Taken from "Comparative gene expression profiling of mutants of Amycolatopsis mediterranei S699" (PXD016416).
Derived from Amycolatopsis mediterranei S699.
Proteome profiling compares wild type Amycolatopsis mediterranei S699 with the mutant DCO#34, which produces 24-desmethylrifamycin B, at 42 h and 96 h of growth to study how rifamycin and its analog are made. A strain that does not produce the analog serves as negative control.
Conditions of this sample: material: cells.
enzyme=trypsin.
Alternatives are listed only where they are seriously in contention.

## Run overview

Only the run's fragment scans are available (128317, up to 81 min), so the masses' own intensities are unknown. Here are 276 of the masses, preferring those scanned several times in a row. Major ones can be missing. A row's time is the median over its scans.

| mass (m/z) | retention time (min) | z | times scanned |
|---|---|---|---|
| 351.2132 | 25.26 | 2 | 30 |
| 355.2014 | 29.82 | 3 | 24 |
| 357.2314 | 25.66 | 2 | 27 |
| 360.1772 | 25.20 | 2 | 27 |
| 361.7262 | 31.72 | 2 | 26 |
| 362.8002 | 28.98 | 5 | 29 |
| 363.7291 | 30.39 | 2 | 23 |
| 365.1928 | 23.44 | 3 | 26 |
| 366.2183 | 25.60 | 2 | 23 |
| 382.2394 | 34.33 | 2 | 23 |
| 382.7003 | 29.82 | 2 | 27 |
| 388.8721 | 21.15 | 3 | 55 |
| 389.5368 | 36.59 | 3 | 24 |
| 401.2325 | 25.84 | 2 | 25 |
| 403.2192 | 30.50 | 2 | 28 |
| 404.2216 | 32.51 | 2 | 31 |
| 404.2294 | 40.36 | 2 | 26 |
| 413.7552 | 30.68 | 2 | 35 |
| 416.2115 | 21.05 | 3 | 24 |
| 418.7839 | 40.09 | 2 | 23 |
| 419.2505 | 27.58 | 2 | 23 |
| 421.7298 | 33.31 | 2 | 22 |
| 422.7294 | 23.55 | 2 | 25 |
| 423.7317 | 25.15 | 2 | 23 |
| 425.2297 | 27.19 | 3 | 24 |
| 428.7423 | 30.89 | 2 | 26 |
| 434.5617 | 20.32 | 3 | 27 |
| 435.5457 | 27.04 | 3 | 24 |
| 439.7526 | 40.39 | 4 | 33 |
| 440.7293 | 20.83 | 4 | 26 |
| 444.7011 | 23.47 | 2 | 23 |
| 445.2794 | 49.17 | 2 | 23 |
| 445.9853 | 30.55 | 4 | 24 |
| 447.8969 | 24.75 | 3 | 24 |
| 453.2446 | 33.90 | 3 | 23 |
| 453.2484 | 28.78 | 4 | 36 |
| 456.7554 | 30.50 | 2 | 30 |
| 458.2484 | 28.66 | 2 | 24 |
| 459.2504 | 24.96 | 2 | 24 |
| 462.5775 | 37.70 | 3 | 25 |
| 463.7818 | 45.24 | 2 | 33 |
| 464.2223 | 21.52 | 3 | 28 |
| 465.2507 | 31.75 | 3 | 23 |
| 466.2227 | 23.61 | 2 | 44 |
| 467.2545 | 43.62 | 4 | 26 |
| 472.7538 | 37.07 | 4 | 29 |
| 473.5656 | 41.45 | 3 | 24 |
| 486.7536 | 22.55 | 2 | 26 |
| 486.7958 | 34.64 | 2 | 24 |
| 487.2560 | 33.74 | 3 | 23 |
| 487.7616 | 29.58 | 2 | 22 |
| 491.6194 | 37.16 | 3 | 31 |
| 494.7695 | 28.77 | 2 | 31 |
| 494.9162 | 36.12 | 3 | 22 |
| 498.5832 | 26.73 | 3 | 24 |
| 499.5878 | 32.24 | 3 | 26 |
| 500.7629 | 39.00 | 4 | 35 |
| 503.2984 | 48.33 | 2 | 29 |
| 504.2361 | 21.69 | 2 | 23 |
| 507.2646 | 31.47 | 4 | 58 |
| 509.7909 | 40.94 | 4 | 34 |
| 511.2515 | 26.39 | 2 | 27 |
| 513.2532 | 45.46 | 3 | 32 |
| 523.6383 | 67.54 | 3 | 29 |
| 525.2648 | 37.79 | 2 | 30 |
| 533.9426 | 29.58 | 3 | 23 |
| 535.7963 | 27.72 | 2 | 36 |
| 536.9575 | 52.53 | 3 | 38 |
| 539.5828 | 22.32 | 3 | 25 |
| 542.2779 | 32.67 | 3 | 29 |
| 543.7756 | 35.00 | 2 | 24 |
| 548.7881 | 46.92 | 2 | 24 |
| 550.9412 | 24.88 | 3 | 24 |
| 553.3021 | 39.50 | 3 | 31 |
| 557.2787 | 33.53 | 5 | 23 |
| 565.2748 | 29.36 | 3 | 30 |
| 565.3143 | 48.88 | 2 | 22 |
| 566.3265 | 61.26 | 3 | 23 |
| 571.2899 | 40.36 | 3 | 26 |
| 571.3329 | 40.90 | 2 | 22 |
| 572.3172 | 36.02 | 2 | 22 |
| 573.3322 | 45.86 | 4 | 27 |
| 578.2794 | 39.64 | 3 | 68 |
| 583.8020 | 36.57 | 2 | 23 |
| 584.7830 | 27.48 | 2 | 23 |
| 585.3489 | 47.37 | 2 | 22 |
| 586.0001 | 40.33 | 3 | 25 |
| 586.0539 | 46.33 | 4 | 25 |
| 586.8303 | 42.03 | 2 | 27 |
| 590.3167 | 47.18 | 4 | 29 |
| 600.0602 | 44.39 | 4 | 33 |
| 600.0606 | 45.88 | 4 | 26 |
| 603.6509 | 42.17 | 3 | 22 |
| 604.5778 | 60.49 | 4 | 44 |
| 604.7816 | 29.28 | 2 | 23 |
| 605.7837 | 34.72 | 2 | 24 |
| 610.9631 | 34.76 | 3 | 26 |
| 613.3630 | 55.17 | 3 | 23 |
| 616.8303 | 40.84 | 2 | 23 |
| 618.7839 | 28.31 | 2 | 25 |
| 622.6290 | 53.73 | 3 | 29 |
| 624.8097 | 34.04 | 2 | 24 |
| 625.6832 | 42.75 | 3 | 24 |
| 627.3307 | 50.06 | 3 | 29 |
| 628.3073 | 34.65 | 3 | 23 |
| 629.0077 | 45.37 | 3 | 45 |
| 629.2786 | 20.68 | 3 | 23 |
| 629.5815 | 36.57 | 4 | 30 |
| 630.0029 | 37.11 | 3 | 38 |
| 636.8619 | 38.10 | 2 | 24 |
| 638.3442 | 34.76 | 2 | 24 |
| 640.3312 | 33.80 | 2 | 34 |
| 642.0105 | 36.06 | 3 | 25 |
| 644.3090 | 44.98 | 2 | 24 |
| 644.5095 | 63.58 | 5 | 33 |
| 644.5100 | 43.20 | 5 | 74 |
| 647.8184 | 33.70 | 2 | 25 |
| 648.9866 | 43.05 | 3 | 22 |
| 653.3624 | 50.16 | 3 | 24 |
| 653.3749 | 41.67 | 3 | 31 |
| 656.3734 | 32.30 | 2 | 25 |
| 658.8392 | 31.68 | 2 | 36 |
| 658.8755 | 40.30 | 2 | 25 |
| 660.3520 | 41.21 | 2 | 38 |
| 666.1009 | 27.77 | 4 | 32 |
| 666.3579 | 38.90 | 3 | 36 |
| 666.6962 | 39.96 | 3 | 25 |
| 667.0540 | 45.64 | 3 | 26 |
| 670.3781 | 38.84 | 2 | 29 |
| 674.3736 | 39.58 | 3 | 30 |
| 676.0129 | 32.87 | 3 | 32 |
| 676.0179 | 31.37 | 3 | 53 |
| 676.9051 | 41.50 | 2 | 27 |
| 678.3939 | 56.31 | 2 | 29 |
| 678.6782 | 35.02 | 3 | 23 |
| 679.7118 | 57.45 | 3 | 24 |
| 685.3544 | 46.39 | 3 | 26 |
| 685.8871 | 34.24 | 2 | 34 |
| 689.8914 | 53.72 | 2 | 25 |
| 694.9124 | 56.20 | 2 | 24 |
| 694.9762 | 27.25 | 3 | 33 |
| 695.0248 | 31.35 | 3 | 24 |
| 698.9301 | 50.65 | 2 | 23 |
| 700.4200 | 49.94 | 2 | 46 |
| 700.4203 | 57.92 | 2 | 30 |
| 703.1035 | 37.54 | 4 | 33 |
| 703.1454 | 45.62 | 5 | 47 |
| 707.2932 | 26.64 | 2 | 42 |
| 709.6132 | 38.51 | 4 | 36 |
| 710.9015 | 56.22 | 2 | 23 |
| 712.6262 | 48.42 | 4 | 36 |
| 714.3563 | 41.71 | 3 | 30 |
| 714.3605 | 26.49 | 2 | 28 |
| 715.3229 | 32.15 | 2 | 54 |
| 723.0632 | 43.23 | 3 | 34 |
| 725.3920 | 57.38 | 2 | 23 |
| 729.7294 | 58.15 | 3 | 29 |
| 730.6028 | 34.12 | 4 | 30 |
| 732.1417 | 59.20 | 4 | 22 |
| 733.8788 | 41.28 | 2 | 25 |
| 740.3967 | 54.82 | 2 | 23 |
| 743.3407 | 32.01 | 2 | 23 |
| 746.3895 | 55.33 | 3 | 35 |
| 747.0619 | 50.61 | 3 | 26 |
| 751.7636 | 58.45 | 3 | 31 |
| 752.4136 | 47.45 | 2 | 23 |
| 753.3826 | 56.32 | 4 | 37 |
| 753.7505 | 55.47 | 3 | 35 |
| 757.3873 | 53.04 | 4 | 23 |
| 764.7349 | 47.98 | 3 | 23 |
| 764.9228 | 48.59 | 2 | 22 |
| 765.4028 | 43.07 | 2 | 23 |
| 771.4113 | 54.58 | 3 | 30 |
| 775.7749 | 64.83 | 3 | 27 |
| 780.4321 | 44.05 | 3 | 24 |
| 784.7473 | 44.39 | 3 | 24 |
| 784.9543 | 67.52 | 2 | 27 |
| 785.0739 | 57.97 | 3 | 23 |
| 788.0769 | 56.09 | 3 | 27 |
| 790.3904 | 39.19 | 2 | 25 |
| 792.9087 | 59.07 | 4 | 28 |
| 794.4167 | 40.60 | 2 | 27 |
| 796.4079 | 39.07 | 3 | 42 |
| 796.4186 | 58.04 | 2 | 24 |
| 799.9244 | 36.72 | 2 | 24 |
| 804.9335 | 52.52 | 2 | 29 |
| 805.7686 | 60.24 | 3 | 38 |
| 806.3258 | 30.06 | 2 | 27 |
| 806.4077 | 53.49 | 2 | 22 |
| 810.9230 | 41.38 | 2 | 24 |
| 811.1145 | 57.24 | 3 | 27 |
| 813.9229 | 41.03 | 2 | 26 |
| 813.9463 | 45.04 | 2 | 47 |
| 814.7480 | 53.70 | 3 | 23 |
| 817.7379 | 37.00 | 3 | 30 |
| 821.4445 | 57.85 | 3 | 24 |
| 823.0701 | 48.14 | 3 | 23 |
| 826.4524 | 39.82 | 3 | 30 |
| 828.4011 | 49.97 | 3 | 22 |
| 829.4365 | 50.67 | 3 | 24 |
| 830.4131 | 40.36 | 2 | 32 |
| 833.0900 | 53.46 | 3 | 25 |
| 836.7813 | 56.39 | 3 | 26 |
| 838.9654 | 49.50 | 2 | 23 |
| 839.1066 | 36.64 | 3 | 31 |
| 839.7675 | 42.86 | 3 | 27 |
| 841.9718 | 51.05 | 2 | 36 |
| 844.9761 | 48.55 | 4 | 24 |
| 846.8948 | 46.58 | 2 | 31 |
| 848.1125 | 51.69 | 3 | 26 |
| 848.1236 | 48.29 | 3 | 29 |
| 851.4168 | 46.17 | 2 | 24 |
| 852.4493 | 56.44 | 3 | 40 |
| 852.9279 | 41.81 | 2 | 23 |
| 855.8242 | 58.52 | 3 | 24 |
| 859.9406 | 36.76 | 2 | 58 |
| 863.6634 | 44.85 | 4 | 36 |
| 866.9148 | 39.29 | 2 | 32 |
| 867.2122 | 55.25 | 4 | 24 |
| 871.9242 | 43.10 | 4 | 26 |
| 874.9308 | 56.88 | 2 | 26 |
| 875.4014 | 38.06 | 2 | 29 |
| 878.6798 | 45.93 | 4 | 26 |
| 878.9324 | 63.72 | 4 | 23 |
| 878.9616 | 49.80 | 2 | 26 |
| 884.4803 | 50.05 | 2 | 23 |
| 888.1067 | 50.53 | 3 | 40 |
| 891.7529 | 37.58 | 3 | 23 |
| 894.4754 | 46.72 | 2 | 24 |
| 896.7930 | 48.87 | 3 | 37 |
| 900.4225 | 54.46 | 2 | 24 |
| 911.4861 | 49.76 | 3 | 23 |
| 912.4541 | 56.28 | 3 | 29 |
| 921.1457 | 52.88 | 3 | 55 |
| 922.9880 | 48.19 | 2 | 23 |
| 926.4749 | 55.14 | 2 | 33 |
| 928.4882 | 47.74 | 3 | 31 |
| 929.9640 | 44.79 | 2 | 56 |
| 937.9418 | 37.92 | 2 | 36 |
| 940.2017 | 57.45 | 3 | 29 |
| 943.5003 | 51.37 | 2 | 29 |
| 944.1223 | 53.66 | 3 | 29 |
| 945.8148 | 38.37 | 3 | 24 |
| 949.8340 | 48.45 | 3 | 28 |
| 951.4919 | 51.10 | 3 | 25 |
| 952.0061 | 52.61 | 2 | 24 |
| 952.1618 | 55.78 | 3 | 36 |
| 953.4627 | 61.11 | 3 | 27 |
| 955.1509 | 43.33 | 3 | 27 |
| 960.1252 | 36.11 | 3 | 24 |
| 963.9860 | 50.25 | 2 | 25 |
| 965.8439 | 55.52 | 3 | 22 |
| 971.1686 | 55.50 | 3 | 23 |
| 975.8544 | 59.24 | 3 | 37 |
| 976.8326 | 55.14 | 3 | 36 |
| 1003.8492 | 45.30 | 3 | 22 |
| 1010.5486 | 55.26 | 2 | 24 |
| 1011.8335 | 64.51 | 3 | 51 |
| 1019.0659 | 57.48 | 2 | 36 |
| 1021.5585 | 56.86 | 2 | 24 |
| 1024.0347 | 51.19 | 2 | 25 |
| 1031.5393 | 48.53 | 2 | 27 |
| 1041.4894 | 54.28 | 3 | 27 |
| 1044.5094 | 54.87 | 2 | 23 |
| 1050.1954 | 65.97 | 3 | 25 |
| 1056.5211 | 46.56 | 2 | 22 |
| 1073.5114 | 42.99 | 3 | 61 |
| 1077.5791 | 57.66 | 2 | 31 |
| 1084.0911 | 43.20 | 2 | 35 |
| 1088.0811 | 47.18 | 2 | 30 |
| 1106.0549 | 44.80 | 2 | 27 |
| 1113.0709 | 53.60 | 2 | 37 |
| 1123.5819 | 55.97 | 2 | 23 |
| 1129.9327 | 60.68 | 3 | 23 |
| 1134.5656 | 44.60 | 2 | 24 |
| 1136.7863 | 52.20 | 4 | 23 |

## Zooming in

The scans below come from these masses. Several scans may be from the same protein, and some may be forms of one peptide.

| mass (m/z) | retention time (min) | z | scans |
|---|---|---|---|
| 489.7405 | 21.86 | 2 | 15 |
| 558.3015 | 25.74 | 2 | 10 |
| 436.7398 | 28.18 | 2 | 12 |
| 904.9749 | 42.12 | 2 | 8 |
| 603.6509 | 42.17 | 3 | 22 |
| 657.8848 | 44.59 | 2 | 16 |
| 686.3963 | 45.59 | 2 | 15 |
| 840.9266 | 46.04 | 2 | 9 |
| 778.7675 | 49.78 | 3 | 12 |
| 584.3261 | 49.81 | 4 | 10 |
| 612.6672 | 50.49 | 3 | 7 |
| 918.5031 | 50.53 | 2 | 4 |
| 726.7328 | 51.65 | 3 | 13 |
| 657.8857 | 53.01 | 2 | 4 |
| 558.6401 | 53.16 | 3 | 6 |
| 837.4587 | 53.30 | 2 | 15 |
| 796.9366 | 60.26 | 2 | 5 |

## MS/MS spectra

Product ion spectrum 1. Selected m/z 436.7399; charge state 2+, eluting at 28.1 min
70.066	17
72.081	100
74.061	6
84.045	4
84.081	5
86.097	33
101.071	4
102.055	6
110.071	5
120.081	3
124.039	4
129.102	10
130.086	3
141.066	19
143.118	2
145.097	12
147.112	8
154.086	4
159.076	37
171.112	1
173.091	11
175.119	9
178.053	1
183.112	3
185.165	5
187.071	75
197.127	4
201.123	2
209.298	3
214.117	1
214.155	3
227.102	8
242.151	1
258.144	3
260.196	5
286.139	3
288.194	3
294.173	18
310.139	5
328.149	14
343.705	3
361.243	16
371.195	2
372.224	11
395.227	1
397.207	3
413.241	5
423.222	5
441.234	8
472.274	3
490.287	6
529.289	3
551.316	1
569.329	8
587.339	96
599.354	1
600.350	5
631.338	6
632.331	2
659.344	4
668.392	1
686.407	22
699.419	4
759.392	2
Assignments:
immonium P: 70.066
immonium V: 72.081
immonium T: 74.061
immonium E-H2O: 84.045
immonium K-NH3: 84.081
immonium L/I: 86.097
immonium E: 102.055
y1-H2O: 129.102
y1-NH3: 130.086
y1: 147.112
a2: 159.076
b2: 187.071
int. VP: 197.127
int. PE: 227.102
a3: 258.144
y2: 260.196
b3: 286.139
y5++: 294.173
int. PET-H2O: 310.139
int. PET: 328.149
y6++: 343.705
y3: 361.243
int. PETL: 441.234
y4-H2O: 472.274
y4: 490.287
y5-H2O: 569.329
y5: 587.339
y6-H2O: 668.392
y6: 686.407
Sequences that fit:
1) GEVPETLK	0.99
From: ATP-dependent Clp protease ATP-binding subunit ClpC (RAM_44790, A0A9R0P745)

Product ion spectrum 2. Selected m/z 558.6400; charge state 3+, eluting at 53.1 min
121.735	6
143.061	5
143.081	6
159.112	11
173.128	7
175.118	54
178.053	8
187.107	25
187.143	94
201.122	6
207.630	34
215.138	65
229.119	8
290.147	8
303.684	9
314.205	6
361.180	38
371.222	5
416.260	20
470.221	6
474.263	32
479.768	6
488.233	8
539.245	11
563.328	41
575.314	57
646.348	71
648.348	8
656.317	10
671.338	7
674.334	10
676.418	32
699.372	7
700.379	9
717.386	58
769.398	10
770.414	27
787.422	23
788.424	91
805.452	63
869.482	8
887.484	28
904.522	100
Assignments:
int. AA: 143.081
a2: 159.112
int. SI-CO: 173.128
y1: 175.118
b2: 187.107
int. IT-CO: 187.143
int. SI: 201.122
int. IT: 215.138
y2: 290.147
y3: 361.180
y4: 474.263
y5: 575.314
y6: 646.348
b7-H2O: 656.317
b7: 674.334
y7-H2O: 699.372
y7: 717.386
b8-H2O: 769.398
y8-H2O: 770.414
b8: 787.422
y8: 788.424
y9-H2O: 869.482
y9: 887.484
Sequences that fit:
1) VSITDSALVAAATLADR	0.99
From: ATP-dependent Clp protease ATP-binding subunit ClpC (RAM_44790, A0A9R0P745)

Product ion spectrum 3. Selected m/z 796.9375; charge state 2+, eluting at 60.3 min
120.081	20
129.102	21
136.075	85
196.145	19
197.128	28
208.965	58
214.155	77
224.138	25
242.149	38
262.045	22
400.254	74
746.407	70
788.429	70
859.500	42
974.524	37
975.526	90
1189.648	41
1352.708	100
Assignments:
immonium Y: 136.075
a2: 214.155
b2-H2O: 224.138
b2: 242.149
y8: 746.407
prec-NH3++: 788.429
y9: 859.500
y10: 974.524
Sequences that fit:
1) QLYTLDLGSLVAGSR	0.90
From: ATP-dependent Clp protease ATP-binding subunit ClpC (RAM_44790, A0A9R0P745)

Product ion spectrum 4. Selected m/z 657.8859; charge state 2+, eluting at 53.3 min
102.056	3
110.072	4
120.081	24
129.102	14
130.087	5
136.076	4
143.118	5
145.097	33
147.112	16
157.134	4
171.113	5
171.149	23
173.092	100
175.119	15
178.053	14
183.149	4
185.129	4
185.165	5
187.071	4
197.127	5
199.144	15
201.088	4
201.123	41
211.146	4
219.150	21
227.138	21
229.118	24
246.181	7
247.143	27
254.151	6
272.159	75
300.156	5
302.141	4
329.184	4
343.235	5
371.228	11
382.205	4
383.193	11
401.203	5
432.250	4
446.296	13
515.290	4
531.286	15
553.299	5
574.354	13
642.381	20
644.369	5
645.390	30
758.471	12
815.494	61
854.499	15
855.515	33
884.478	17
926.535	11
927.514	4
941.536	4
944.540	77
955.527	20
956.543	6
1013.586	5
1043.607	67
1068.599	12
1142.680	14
Assignments:
immonium E: 102.056
y1-H2O: 129.102
y1-NH3: 130.087
int. AV-CO: 143.118
a2: 145.097
y1: 147.112
int. LA-CO: 157.134
int. AV: 171.113
int. VV-CO: 171.149
b2: 173.092
int. LA: 185.129
int. EG: 187.071
int. VV: 199.144
int. SI: 201.123
int. VE: 229.118
y2: 246.181
b3-H2O: 254.151
b3: 272.159
int. EGL: 300.156
int. QSI: 329.184
a4: 343.235
b4: 371.228
y4: 446.296
y5: 574.354
y6: 645.390
y7: 758.471
y8: 815.494
y9-H2O: 926.535
y9-NH3: 927.514
y9: 944.540
y10: 1043.607
y11: 1142.680
Sequences that fit:
1) TAVVEGLAQSIVK	0.99
From: ATP-dependent Clp protease ATP-binding subunit ClpC (RAM_44790, A0A9R0P745)

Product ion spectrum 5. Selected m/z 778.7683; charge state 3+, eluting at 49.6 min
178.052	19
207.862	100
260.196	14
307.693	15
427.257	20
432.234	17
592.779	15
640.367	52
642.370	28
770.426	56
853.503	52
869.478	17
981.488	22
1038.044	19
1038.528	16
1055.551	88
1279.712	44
Assignments:
y2: 260.196
y7++: 427.257
b3: 432.234
y11++: 640.367
b5: 642.370
b6: 770.426
y7: 853.503
b7: 869.478
b17++: 981.488
b18++: 1038.044
b9-NH3: 1038.528
b9: 1055.551
y11: 1279.712
Sequences that fit:
1) RFQPIQVGEPSLEHTIEILK	0.90
From: ATP-dependent Clp protease ATP-binding subunit ClpC (RAM_44790, A0A9R0P745)

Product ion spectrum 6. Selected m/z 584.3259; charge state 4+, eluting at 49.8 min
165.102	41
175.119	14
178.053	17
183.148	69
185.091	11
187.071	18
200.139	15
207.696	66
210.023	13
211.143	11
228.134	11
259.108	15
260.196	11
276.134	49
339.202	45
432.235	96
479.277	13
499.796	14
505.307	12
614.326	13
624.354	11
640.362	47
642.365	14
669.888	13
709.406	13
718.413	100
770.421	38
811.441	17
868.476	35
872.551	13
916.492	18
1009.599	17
Same neutral mass and time as scan 5, whose b3, b5, b6, y2 and y11++ are here too. So it is probably the same peptide, though this scan can't settle it alone.
Assignments: -
Sequences that fit: no reliable match

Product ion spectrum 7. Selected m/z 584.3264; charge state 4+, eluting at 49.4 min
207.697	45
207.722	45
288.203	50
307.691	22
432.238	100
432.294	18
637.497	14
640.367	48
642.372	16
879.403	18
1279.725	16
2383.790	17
The same neutral mass as scan 5, in a different charge state and at about the same time. Recurring here: that scan's b3, b5, y11 and y11++.
Assignments:
b3: 432.238
y11++: 640.367
b5: 642.372
y11: 1279.725
Sequences that fit:
1) RFQPIQVGEPSLEHTIEILK	0.60
2) something else	0.40
From: ATP-dependent Clp protease ATP-binding subunit ClpC (RAM_44790, A0A9R0P745), if the peptide is right

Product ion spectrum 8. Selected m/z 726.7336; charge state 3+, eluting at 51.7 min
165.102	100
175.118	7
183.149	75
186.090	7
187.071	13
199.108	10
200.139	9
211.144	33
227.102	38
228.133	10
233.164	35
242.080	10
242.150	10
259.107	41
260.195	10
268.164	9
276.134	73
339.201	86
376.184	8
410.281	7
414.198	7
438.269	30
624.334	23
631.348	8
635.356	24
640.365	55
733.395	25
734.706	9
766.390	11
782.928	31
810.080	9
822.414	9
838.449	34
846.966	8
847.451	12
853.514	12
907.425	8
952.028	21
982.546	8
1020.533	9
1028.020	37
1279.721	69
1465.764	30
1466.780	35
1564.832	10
Compared with scan 5, this peptide measures about 156.10 Da lighter. Shared peaks include that scan's y2, y7, y11 and y11++. Shifted by that mass: that scan's b3 to 276.134 (b2 here).
Assignments:
b2-NH3: 259.107
y2: 260.195
b2: 276.134
int. QPI: 339.201
int. QVGE: 414.198
int. PIQV: 438.269
int. PIQVGE: 624.334
y11++: 640.365
y13++: 733.395
y14++: 782.928
y15-NH3++: 838.449
y15++: 846.966
y7: 853.514
y17++: 952.028
y8: 982.546
y11: 1279.721
y13: 1465.764
y14: 1564.832
Sequences that fit:
1) FQPIQVGEPSLEHTIEILK	0.90
From: ATP-dependent Clp protease ATP-binding subunit ClpC (RAM_44790, A0A9R0P745)

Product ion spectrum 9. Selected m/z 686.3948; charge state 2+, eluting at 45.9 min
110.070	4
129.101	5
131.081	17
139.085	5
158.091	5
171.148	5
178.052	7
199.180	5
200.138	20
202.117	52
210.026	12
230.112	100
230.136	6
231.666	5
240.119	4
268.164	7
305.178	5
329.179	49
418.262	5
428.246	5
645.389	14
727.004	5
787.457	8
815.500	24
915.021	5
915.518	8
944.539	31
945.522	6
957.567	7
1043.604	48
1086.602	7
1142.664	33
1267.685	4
Assignments:
y1-H2O: 129.101
a1: 131.081
a2: 202.117
b2: 230.112
b3: 329.179
b4: 428.246
y6: 645.389
y8: 815.500
y9: 944.539
y10: 1043.604
y11: 1142.664
Sequences that fit:
1) [Carbamidomethyl]-TAVVEGLAQSIVK	0.35
2) something else	0.65
From: ATP-dependent Clp protease ATP-binding subunit ClpC (RAM_44790, A0A9R0P745), if the peptide is right

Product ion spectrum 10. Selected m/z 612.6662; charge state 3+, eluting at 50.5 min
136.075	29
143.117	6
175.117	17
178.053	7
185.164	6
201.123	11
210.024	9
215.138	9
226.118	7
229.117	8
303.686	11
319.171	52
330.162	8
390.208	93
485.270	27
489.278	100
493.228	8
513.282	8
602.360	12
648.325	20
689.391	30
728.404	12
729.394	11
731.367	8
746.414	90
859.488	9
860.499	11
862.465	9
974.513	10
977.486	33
Against scan 3, this peptide measures about 243.12 Da heavier. The peaks in common include scan 3's y8, y9 and y10. Shifted by that mass: scan 3's b2 to 485.270 (b4 here).
Assignments:
immonium Y: 136.075
y1: 175.117
int. SL: 201.123
int. TL: 215.138
b2-H2O: 226.118
int. LD: 229.117
y3: 319.171
int. TLD: 330.162
y4: 390.208
b4: 485.270
y5: 489.278
int. YTLD: 493.228
y6: 602.360
b5: 648.325
y7: 689.391
y8-H2O: 728.404
y8-NH3: 729.394
b6-H2O: 731.367
y8: 746.414
y9: 859.488
b7: 862.465
y10: 974.513
b8: 977.486
Sequences that fit:
1) DKQLYTLDLGSLVAGSR	0.99
From: ATP-dependent Clp protease ATP-binding subunit ClpC (RAM_44790, A0A9R0P745)

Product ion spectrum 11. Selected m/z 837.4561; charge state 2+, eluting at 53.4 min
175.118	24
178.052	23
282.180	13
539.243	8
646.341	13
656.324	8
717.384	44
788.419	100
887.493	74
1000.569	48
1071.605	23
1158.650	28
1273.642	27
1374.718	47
The same neutral mass as scan 2, at another charge and at about the same time. The peaks in common include scan 2's y1, y6, y7, y8 and y9.
Assignments:
y1: 175.118
b3-H2O: 282.180
y6: 646.341
b7-H2O: 656.324
y7: 717.384
y8: 788.419
y9: 887.493
y10: 1000.569
y11: 1071.605
y12: 1158.650
y13: 1273.642
y14: 1374.718
Sequences that fit:
1) VSITDSALVAAATLADR	0.99
From: ATP-dependent Clp protease ATP-binding subunit ClpC (RAM_44790, A0A9R0P745)

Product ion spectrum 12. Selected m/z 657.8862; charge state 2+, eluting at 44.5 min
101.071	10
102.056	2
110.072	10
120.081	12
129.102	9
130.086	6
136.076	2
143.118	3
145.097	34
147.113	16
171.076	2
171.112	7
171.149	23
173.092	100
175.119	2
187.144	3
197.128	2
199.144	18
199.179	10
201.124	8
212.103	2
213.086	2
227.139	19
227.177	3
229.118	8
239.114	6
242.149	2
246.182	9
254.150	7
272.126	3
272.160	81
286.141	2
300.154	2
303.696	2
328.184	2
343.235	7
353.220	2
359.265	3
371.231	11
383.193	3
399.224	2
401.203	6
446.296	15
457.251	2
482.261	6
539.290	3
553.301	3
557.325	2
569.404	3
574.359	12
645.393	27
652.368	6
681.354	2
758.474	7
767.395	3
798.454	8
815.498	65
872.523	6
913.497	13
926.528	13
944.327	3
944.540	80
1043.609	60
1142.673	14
Same precursor as scan 4, but 9 min earlier. The peaks in common include that scan's y4, y5, y6, y7, y8, y9, y10 and y11.
Assignments:
immonium Q: 101.071
immonium E: 102.056
y1-H2O: 129.102
y1-NH3: 130.086
int. AV-CO: 143.118
a2: 145.097
y1: 147.113
int. AV: 171.112
int. VV-CO: 171.149
b2: 173.092
int. VV: 199.144
int. SI: 201.124
int. VE: 229.118
int. GLA: 242.149
y2: 246.182
b3-H2O: 254.150
b3: 272.160
int. VEG: 286.141
int. EGL: 300.154
int. VVE: 328.184
a4: 343.235
b4-H2O: 353.220
y3: 359.265
b4: 371.231
int. AVVE: 399.224
y4: 446.296
b5-H2O: 482.261
y5-NH3: 557.325
y5: 574.359
y6: 645.393
b7-H2O: 652.368
y7: 758.474
y8: 815.498
y9-H2O: 926.528
y9: 944.540
y10: 1043.609
y11: 1142.673
Sequences that fit:
1) TAVVEGLAQSIVK	0.99
From: ATP-dependent Clp protease ATP-binding subunit ClpC (RAM_44790, A0A9R0P745)

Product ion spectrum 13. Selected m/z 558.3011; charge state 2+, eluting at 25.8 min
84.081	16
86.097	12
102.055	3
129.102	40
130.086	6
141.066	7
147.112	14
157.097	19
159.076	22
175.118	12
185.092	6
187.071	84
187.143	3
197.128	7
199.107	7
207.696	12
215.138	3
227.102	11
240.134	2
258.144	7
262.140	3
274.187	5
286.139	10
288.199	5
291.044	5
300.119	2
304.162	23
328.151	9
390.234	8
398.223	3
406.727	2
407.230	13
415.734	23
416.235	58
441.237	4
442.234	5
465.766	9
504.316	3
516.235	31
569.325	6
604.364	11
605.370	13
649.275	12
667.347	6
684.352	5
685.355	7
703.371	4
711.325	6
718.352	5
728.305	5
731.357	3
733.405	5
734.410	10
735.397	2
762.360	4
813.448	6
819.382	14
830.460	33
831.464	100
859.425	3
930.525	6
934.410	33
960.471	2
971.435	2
Compared with scan 1, the neutral mass is about 243.12 Da heavier. Recurring here: that scan's b2, b3 and y1. Moved by the same mass, divided by the ion's charge: that scan's y3 to 604.364 (y5 here), y4 to 733.405 (y6 here), y5 to 830.460 (y7 here), y5++ to 415.734 (y7++ here).
Assignments:
immonium K-NH3: 84.081
immonium L/I: 86.097
immonium E: 102.055
y1-H2O: 129.102
y1-NH3: 130.086
y1: 147.112
a2: 159.076
b2: 187.071
a3: 258.144
y2: 262.140
b3: 286.139
int. PET: 328.151
y3: 390.234
y7-H2O++: 406.727
y7++: 415.734
int. PETL: 441.237
int. PETLK: 569.325
y5: 604.364
int. PETLKD: 684.352
y6: 733.405
y7: 830.460
Sequences that fit:
1) GEVPETLKDK	0.99
From: ATP-dependent Clp protease ATP-binding subunit ClpC (RAM_44790, A0A9R0P745)

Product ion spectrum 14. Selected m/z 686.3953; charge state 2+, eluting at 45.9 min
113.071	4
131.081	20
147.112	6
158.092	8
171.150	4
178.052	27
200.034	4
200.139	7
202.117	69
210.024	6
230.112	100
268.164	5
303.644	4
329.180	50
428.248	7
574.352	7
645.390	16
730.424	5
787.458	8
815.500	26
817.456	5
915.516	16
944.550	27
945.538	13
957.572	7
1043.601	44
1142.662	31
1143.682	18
Relative to scan 12, this peptide measures about 57.02 Da heavier. Shared peaks include that scan's y1, y5, y6, y8, y10 and y11. Shifted by that mass: that scan's b2 to 230.112, b3 to 329.180, b4 to 428.248.
Assignments:
a1: 131.081
y1: 147.112
a2: 202.117
b2: 230.112
b3: 329.180
b4: 428.248
y5: 574.352
y6: 645.390
y8: 815.500
y10: 1043.601
y11: 1142.662
Sequences that fit:
1) [Carbamidomethyl]-TAVVEGLAQSIVK	0.70
2) something else	0.30
From: ATP-dependent Clp protease ATP-binding subunit ClpC (RAM_44790, A0A9R0P745), if the peptide is right

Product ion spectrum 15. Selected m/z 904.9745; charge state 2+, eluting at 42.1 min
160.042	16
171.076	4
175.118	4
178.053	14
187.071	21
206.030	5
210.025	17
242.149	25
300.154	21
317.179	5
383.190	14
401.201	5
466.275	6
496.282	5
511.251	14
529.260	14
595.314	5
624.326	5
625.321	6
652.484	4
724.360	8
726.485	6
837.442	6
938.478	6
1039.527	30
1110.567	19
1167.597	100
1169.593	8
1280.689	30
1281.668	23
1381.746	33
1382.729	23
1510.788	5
Assignments:
b2: 187.071
int. LQ: 242.149
b3: 300.154
y3: 466.275
b5-H2O: 511.251
b5: 529.260
y4: 595.314
b6-H2O: 624.326
b6-NH3: 625.321
y5: 724.360
y6: 837.442
y8: 1039.527
y9: 1110.567
y10: 1167.597
y11: 1280.689
Sequences that fit:
1) GELQTIGATTLEEYRK	0.99
From: ATP-dependent Clp protease ATP-binding subunit ClpC (RAM_44790, A0A9R0P745)

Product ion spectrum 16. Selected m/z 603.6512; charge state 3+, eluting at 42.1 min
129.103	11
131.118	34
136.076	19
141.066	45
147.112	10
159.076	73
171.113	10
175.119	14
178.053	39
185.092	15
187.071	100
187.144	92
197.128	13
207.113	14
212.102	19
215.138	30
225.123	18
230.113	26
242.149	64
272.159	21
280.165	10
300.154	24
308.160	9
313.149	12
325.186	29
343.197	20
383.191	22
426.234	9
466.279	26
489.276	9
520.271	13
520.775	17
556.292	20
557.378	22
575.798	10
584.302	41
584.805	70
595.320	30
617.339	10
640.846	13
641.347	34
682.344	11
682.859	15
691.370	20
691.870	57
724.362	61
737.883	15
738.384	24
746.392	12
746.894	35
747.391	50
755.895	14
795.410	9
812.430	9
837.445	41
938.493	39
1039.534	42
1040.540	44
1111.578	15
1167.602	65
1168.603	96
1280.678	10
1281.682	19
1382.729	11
The same neutral mass as scan 15, at another charge and at about the same time. Recurring here: scan 15's b3, y3, y4, y5, y6, y8, y10 and y11.
Assignments:
y1-H2O: 129.103
immonium Y: 136.076
y1: 147.112
a2: 159.076
b2: 187.071
int. GAT-H2O: 212.102
int. GAT: 230.113
int. IGA: 242.149
a3: 272.159
b3: 300.154
int. LQT-H2O: 325.186
int. LQT: 343.197
y3: 466.279
y8++: 520.271
y10-NH3++: 575.798
y10++: 584.302
y4: 595.320
y11++: 640.846
b7-NH3: 682.344
y12-NH3++: 682.859
y12++: 691.370
y5: 724.362
y13-H2O++: 746.392
y13-NH3++: 746.894
y13-NH3++ 13C: 747.391
y6: 837.445
y7: 938.493
y8: 1039.534
y8 13C: 1040.540
y10: 1167.602
y11: 1280.678
Sequences that fit:
1) GELQTIGATTLEEYRK	0.99
From: ATP-dependent Clp protease ATP-binding subunit ClpC (RAM_44790, A0A9R0P745)

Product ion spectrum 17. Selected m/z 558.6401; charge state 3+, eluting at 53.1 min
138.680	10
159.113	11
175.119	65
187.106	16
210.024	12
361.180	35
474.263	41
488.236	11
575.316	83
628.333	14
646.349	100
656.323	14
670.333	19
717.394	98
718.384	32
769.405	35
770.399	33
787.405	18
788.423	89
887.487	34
The same precursor as scan 2 and at about the same time. Shared peaks include scan 2's y1, y3, y4, y5, y6, y7, y8 and y9.
Assignments:
a2: 159.113
y1: 175.119
b2: 187.106
y3: 361.180
y4: 474.263
y5: 575.316
y6-H2O: 628.333
y6: 646.349
b7-H2O: 656.323
y7: 717.394
b8-H2O: 769.405
y8-H2O: 770.399
b8: 787.405
y8: 788.423
y9: 887.487
Sequences that fit:
1) VSITDSALVAAATLADR	0.99
From: ATP-dependent Clp protease ATP-binding subunit ClpC (RAM_44790, A0A9R0P745)

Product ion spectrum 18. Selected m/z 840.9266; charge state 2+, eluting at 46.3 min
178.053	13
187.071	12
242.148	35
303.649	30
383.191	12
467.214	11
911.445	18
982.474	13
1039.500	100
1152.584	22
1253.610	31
Relative to scan 16, this peptide measures about 128.09 Da lighter. The peaks in common include scan 16's b2. Shifted by that mass: scan 16's y8 to 911.445 (y7 here), y10 to 1039.500 (y9 here), y11 to 1152.584 (y10 here).
Assignments:
b2: 187.071
int. LQ: 242.148
y7: 911.445
y8: 982.474
y9: 1039.500
y10: 1152.584
Sequences that fit:
1) GELQTIGATTLEEYR	0.90
From: ATP-dependent Clp protease ATP-binding subunit ClpC (RAM_44790, A0A9R0P745)

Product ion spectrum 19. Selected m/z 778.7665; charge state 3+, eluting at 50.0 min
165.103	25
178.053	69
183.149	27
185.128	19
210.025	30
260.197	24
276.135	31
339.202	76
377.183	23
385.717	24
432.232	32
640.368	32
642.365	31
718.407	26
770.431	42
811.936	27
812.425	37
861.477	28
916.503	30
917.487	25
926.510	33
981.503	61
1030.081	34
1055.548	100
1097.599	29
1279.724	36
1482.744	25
The same precursor as scan 5 and at about the same time. Recurring here: that scan's b3, b5, b6, b9, b17++, y2, y11 and y11++.
Assignments:
y2: 260.197
int. FQ: 276.135
int. QPI: 339.202
b6++: 385.717
b3: 432.232
y11++: 640.368
b5: 642.365
b6: 770.431
b8: 926.510
b17++: 981.503
b9: 1055.548
y11: 1279.724
Sequences that fit:
1) RFQPIQVGEPSLEHTIEILK	0.90
From: ATP-dependent Clp protease ATP-binding subunit ClpC (RAM_44790, A0A9R0P745)

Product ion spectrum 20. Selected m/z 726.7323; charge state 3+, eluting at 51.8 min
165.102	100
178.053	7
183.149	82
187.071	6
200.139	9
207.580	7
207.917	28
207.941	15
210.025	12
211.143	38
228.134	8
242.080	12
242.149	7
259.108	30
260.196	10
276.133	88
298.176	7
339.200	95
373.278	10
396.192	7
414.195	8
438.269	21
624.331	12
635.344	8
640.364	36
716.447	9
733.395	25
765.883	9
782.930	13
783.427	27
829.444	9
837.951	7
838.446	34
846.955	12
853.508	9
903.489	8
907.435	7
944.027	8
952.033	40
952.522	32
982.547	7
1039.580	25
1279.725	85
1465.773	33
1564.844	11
Same precursor as scan 8 and at about the same time. The peaks in common include scan 8's y11, y11++, y13, y13++, y14, y14++, y15++ and y17++.
Assignments:
int. PI-CO: 183.149
int. GE: 187.071
int. QV-CO: 200.139
int. PI: 211.143
int. QV: 228.134
int. IQ: 242.149
b2-NH3: 259.108
y2: 260.196
b2: 276.133
int. PSL: 298.176
int. QPI: 339.200
y3: 373.278
int. QVGE: 414.195
int. PIQV: 438.269
int. PIQVGE: 624.331
y11++: 640.364
y6: 716.447
y13++: 733.395
y14++: 782.930
y15-H2O++: 837.951
y15-NH3++: 838.446
y15++: 846.955
y7: 853.508
y16++: 903.489
y17++: 952.033
y8: 982.547
y11: 1279.725
y13: 1465.773
y14: 1564.844
Sequences that fit:
1) FQPIQVGEPSLEHTIEILK	0.99
From: ATP-dependent Clp protease ATP-binding subunit ClpC (RAM_44790, A0A9R0P745)

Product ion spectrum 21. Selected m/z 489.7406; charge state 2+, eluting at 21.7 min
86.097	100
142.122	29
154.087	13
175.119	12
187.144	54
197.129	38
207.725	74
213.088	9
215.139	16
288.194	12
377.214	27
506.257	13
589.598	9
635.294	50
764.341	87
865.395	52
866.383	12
Assignments:
immonium L/I: 86.097
y1: 175.119
a2: 187.144
b2-H2O: 197.129
b2: 215.139
y3: 377.214
y4: 506.257
y5: 635.294
y6: 764.341
y7: 865.395
Sequences that fit:
1) LTEEETTR	0.99
From: ATP-dependent Clp protease ATP-binding subunit ClpC (RAM_44790, A0A9R0P745)

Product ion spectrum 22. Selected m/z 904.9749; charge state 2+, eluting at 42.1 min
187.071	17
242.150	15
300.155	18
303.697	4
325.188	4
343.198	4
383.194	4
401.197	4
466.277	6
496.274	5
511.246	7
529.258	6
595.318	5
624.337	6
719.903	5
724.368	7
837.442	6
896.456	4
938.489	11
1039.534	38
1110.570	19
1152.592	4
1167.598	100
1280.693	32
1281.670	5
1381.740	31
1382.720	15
Same precursor as scan 15 and at about the same time. Shared peaks include scan 15's y3, y4, y5, y6, y8, y9, y10 and y11.
Assignments:
b2: 187.071
int. LQ: 242.150
b3: 300.155
int. LQT-H2O: 325.188
int. LQT: 343.198
y3: 466.277
b5-H2O: 511.246
b5: 529.258
y4: 595.318
b6-H2O: 624.337
y5: 724.368
y6: 837.442
prec-NH3++: 896.456
y7: 938.489
y8: 1039.534
y9: 1110.570
y10: 1167.598
y11: 1280.693
y12: 1381.740
Sequences that fit:
1) GELQTIGATTLEEYRK	0.99
From: ATP-dependent Clp protease ATP-binding subunit ClpC (RAM_44790, A0A9R0P745)

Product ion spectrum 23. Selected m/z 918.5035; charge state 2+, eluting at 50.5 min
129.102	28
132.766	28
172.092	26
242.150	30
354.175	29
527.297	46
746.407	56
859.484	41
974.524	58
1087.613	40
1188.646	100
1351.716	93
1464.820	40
The same neutral mass as scan 10, in a different charge state and at about the same time. Shared peaks include scan 10's y8, y9 and y10.
Assignments:
int. QL: 242.150
b3-H2O: 354.175
y8: 746.407
y9: 859.484
y10: 974.524
y11: 1087.613
y12: 1188.646
y13: 1351.716
y14: 1464.820
Sequences that fit:
1) DKQLYTLDLGSLVAGSR	0.90
From: ATP-dependent Clp protease ATP-binding subunit ClpC (RAM_44790, A0A9R0P745)

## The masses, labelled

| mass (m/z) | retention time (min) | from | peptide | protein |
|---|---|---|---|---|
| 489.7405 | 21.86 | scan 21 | LTEEETTR | ATP-dependent Clp protease ATP-binding subunit ClpC (A0A9R0P745) |
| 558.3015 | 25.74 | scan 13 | GEVPETLKDK | ATP-dependent Clp protease ATP-binding subunit ClpC (A0A9R0P745) |
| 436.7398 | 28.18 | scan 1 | GEVPETLK | ATP-dependent Clp protease ATP-binding subunit ClpC (A0A9R0P745) |
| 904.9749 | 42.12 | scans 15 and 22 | GELQTIGATTLEEYRK | ATP-dependent Clp protease ATP-binding subunit ClpC (A0A9R0P745) |
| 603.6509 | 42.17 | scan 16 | GELQTIGATTLEEYRK | ATP-dependent Clp protease ATP-binding subunit ClpC (A0A9R0P745) |
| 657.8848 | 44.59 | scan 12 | TAVVEGLAQSIVK | ATP-dependent Clp protease ATP-binding subunit ClpC (A0A9R0P745) |
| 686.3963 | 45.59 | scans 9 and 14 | [Carbamidomethyl]-TAVVEGLAQSIVK (uncertain) | ATP-dependent Clp protease ATP-binding subunit ClpC (A0A9R0P745), if the peptide is right |
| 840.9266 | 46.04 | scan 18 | GELQTIGATTLEEYR | ATP-dependent Clp protease ATP-binding subunit ClpC (A0A9R0P745) |
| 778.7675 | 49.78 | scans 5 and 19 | RFQPIQVGEPSLEHTIEILK | ATP-dependent Clp protease ATP-binding subunit ClpC (A0A9R0P745) |
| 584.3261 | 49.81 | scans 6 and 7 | RFQPIQVGEPSLEHTIEILK (uncertain) | ATP-dependent Clp protease ATP-binding subunit ClpC (A0A9R0P745), if the peptide is right |
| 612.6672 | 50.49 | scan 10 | DKQLYTLDLGSLVAGSR | ATP-dependent Clp protease ATP-binding subunit ClpC (A0A9R0P745) |
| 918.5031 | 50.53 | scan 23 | DKQLYTLDLGSLVAGSR | ATP-dependent Clp protease ATP-binding subunit ClpC (A0A9R0P745) |
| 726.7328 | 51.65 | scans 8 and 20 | FQPIQVGEPSLEHTIEILK | ATP-dependent Clp protease ATP-binding subunit ClpC (A0A9R0P745) |
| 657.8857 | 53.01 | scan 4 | TAVVEGLAQSIVK | ATP-dependent Clp protease ATP-binding subunit ClpC (A0A9R0P745) |
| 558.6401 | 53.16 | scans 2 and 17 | VSITDSALVAAATLADR | ATP-dependent Clp protease ATP-binding subunit ClpC (A0A9R0P745) |
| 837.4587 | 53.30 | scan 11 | VSITDSALVAAATLADR | ATP-dependent Clp protease ATP-binding subunit ClpC (A0A9R0P745) |
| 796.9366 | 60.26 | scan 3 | QLYTLDLGSLVAGSR | ATP-dependent Clp protease ATP-binding subunit ClpC (A0A9R0P745) |

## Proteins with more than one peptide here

- Scans 1, 2, 3, 4, 5, 8, 10, 11, 12, 13, 15, 16, 17, 18, 19, 20, 21, 22 and 23: 11 peptides of ATP-dependent Clp protease ATP-binding subunit ClpC (RAM_44790, A0A9R0P745). These scans cover residues 200-237, 292-307, 318-337, 349-365 and 476-483 of its 831 residues. Scans 7, 9 and 14 may belong here too.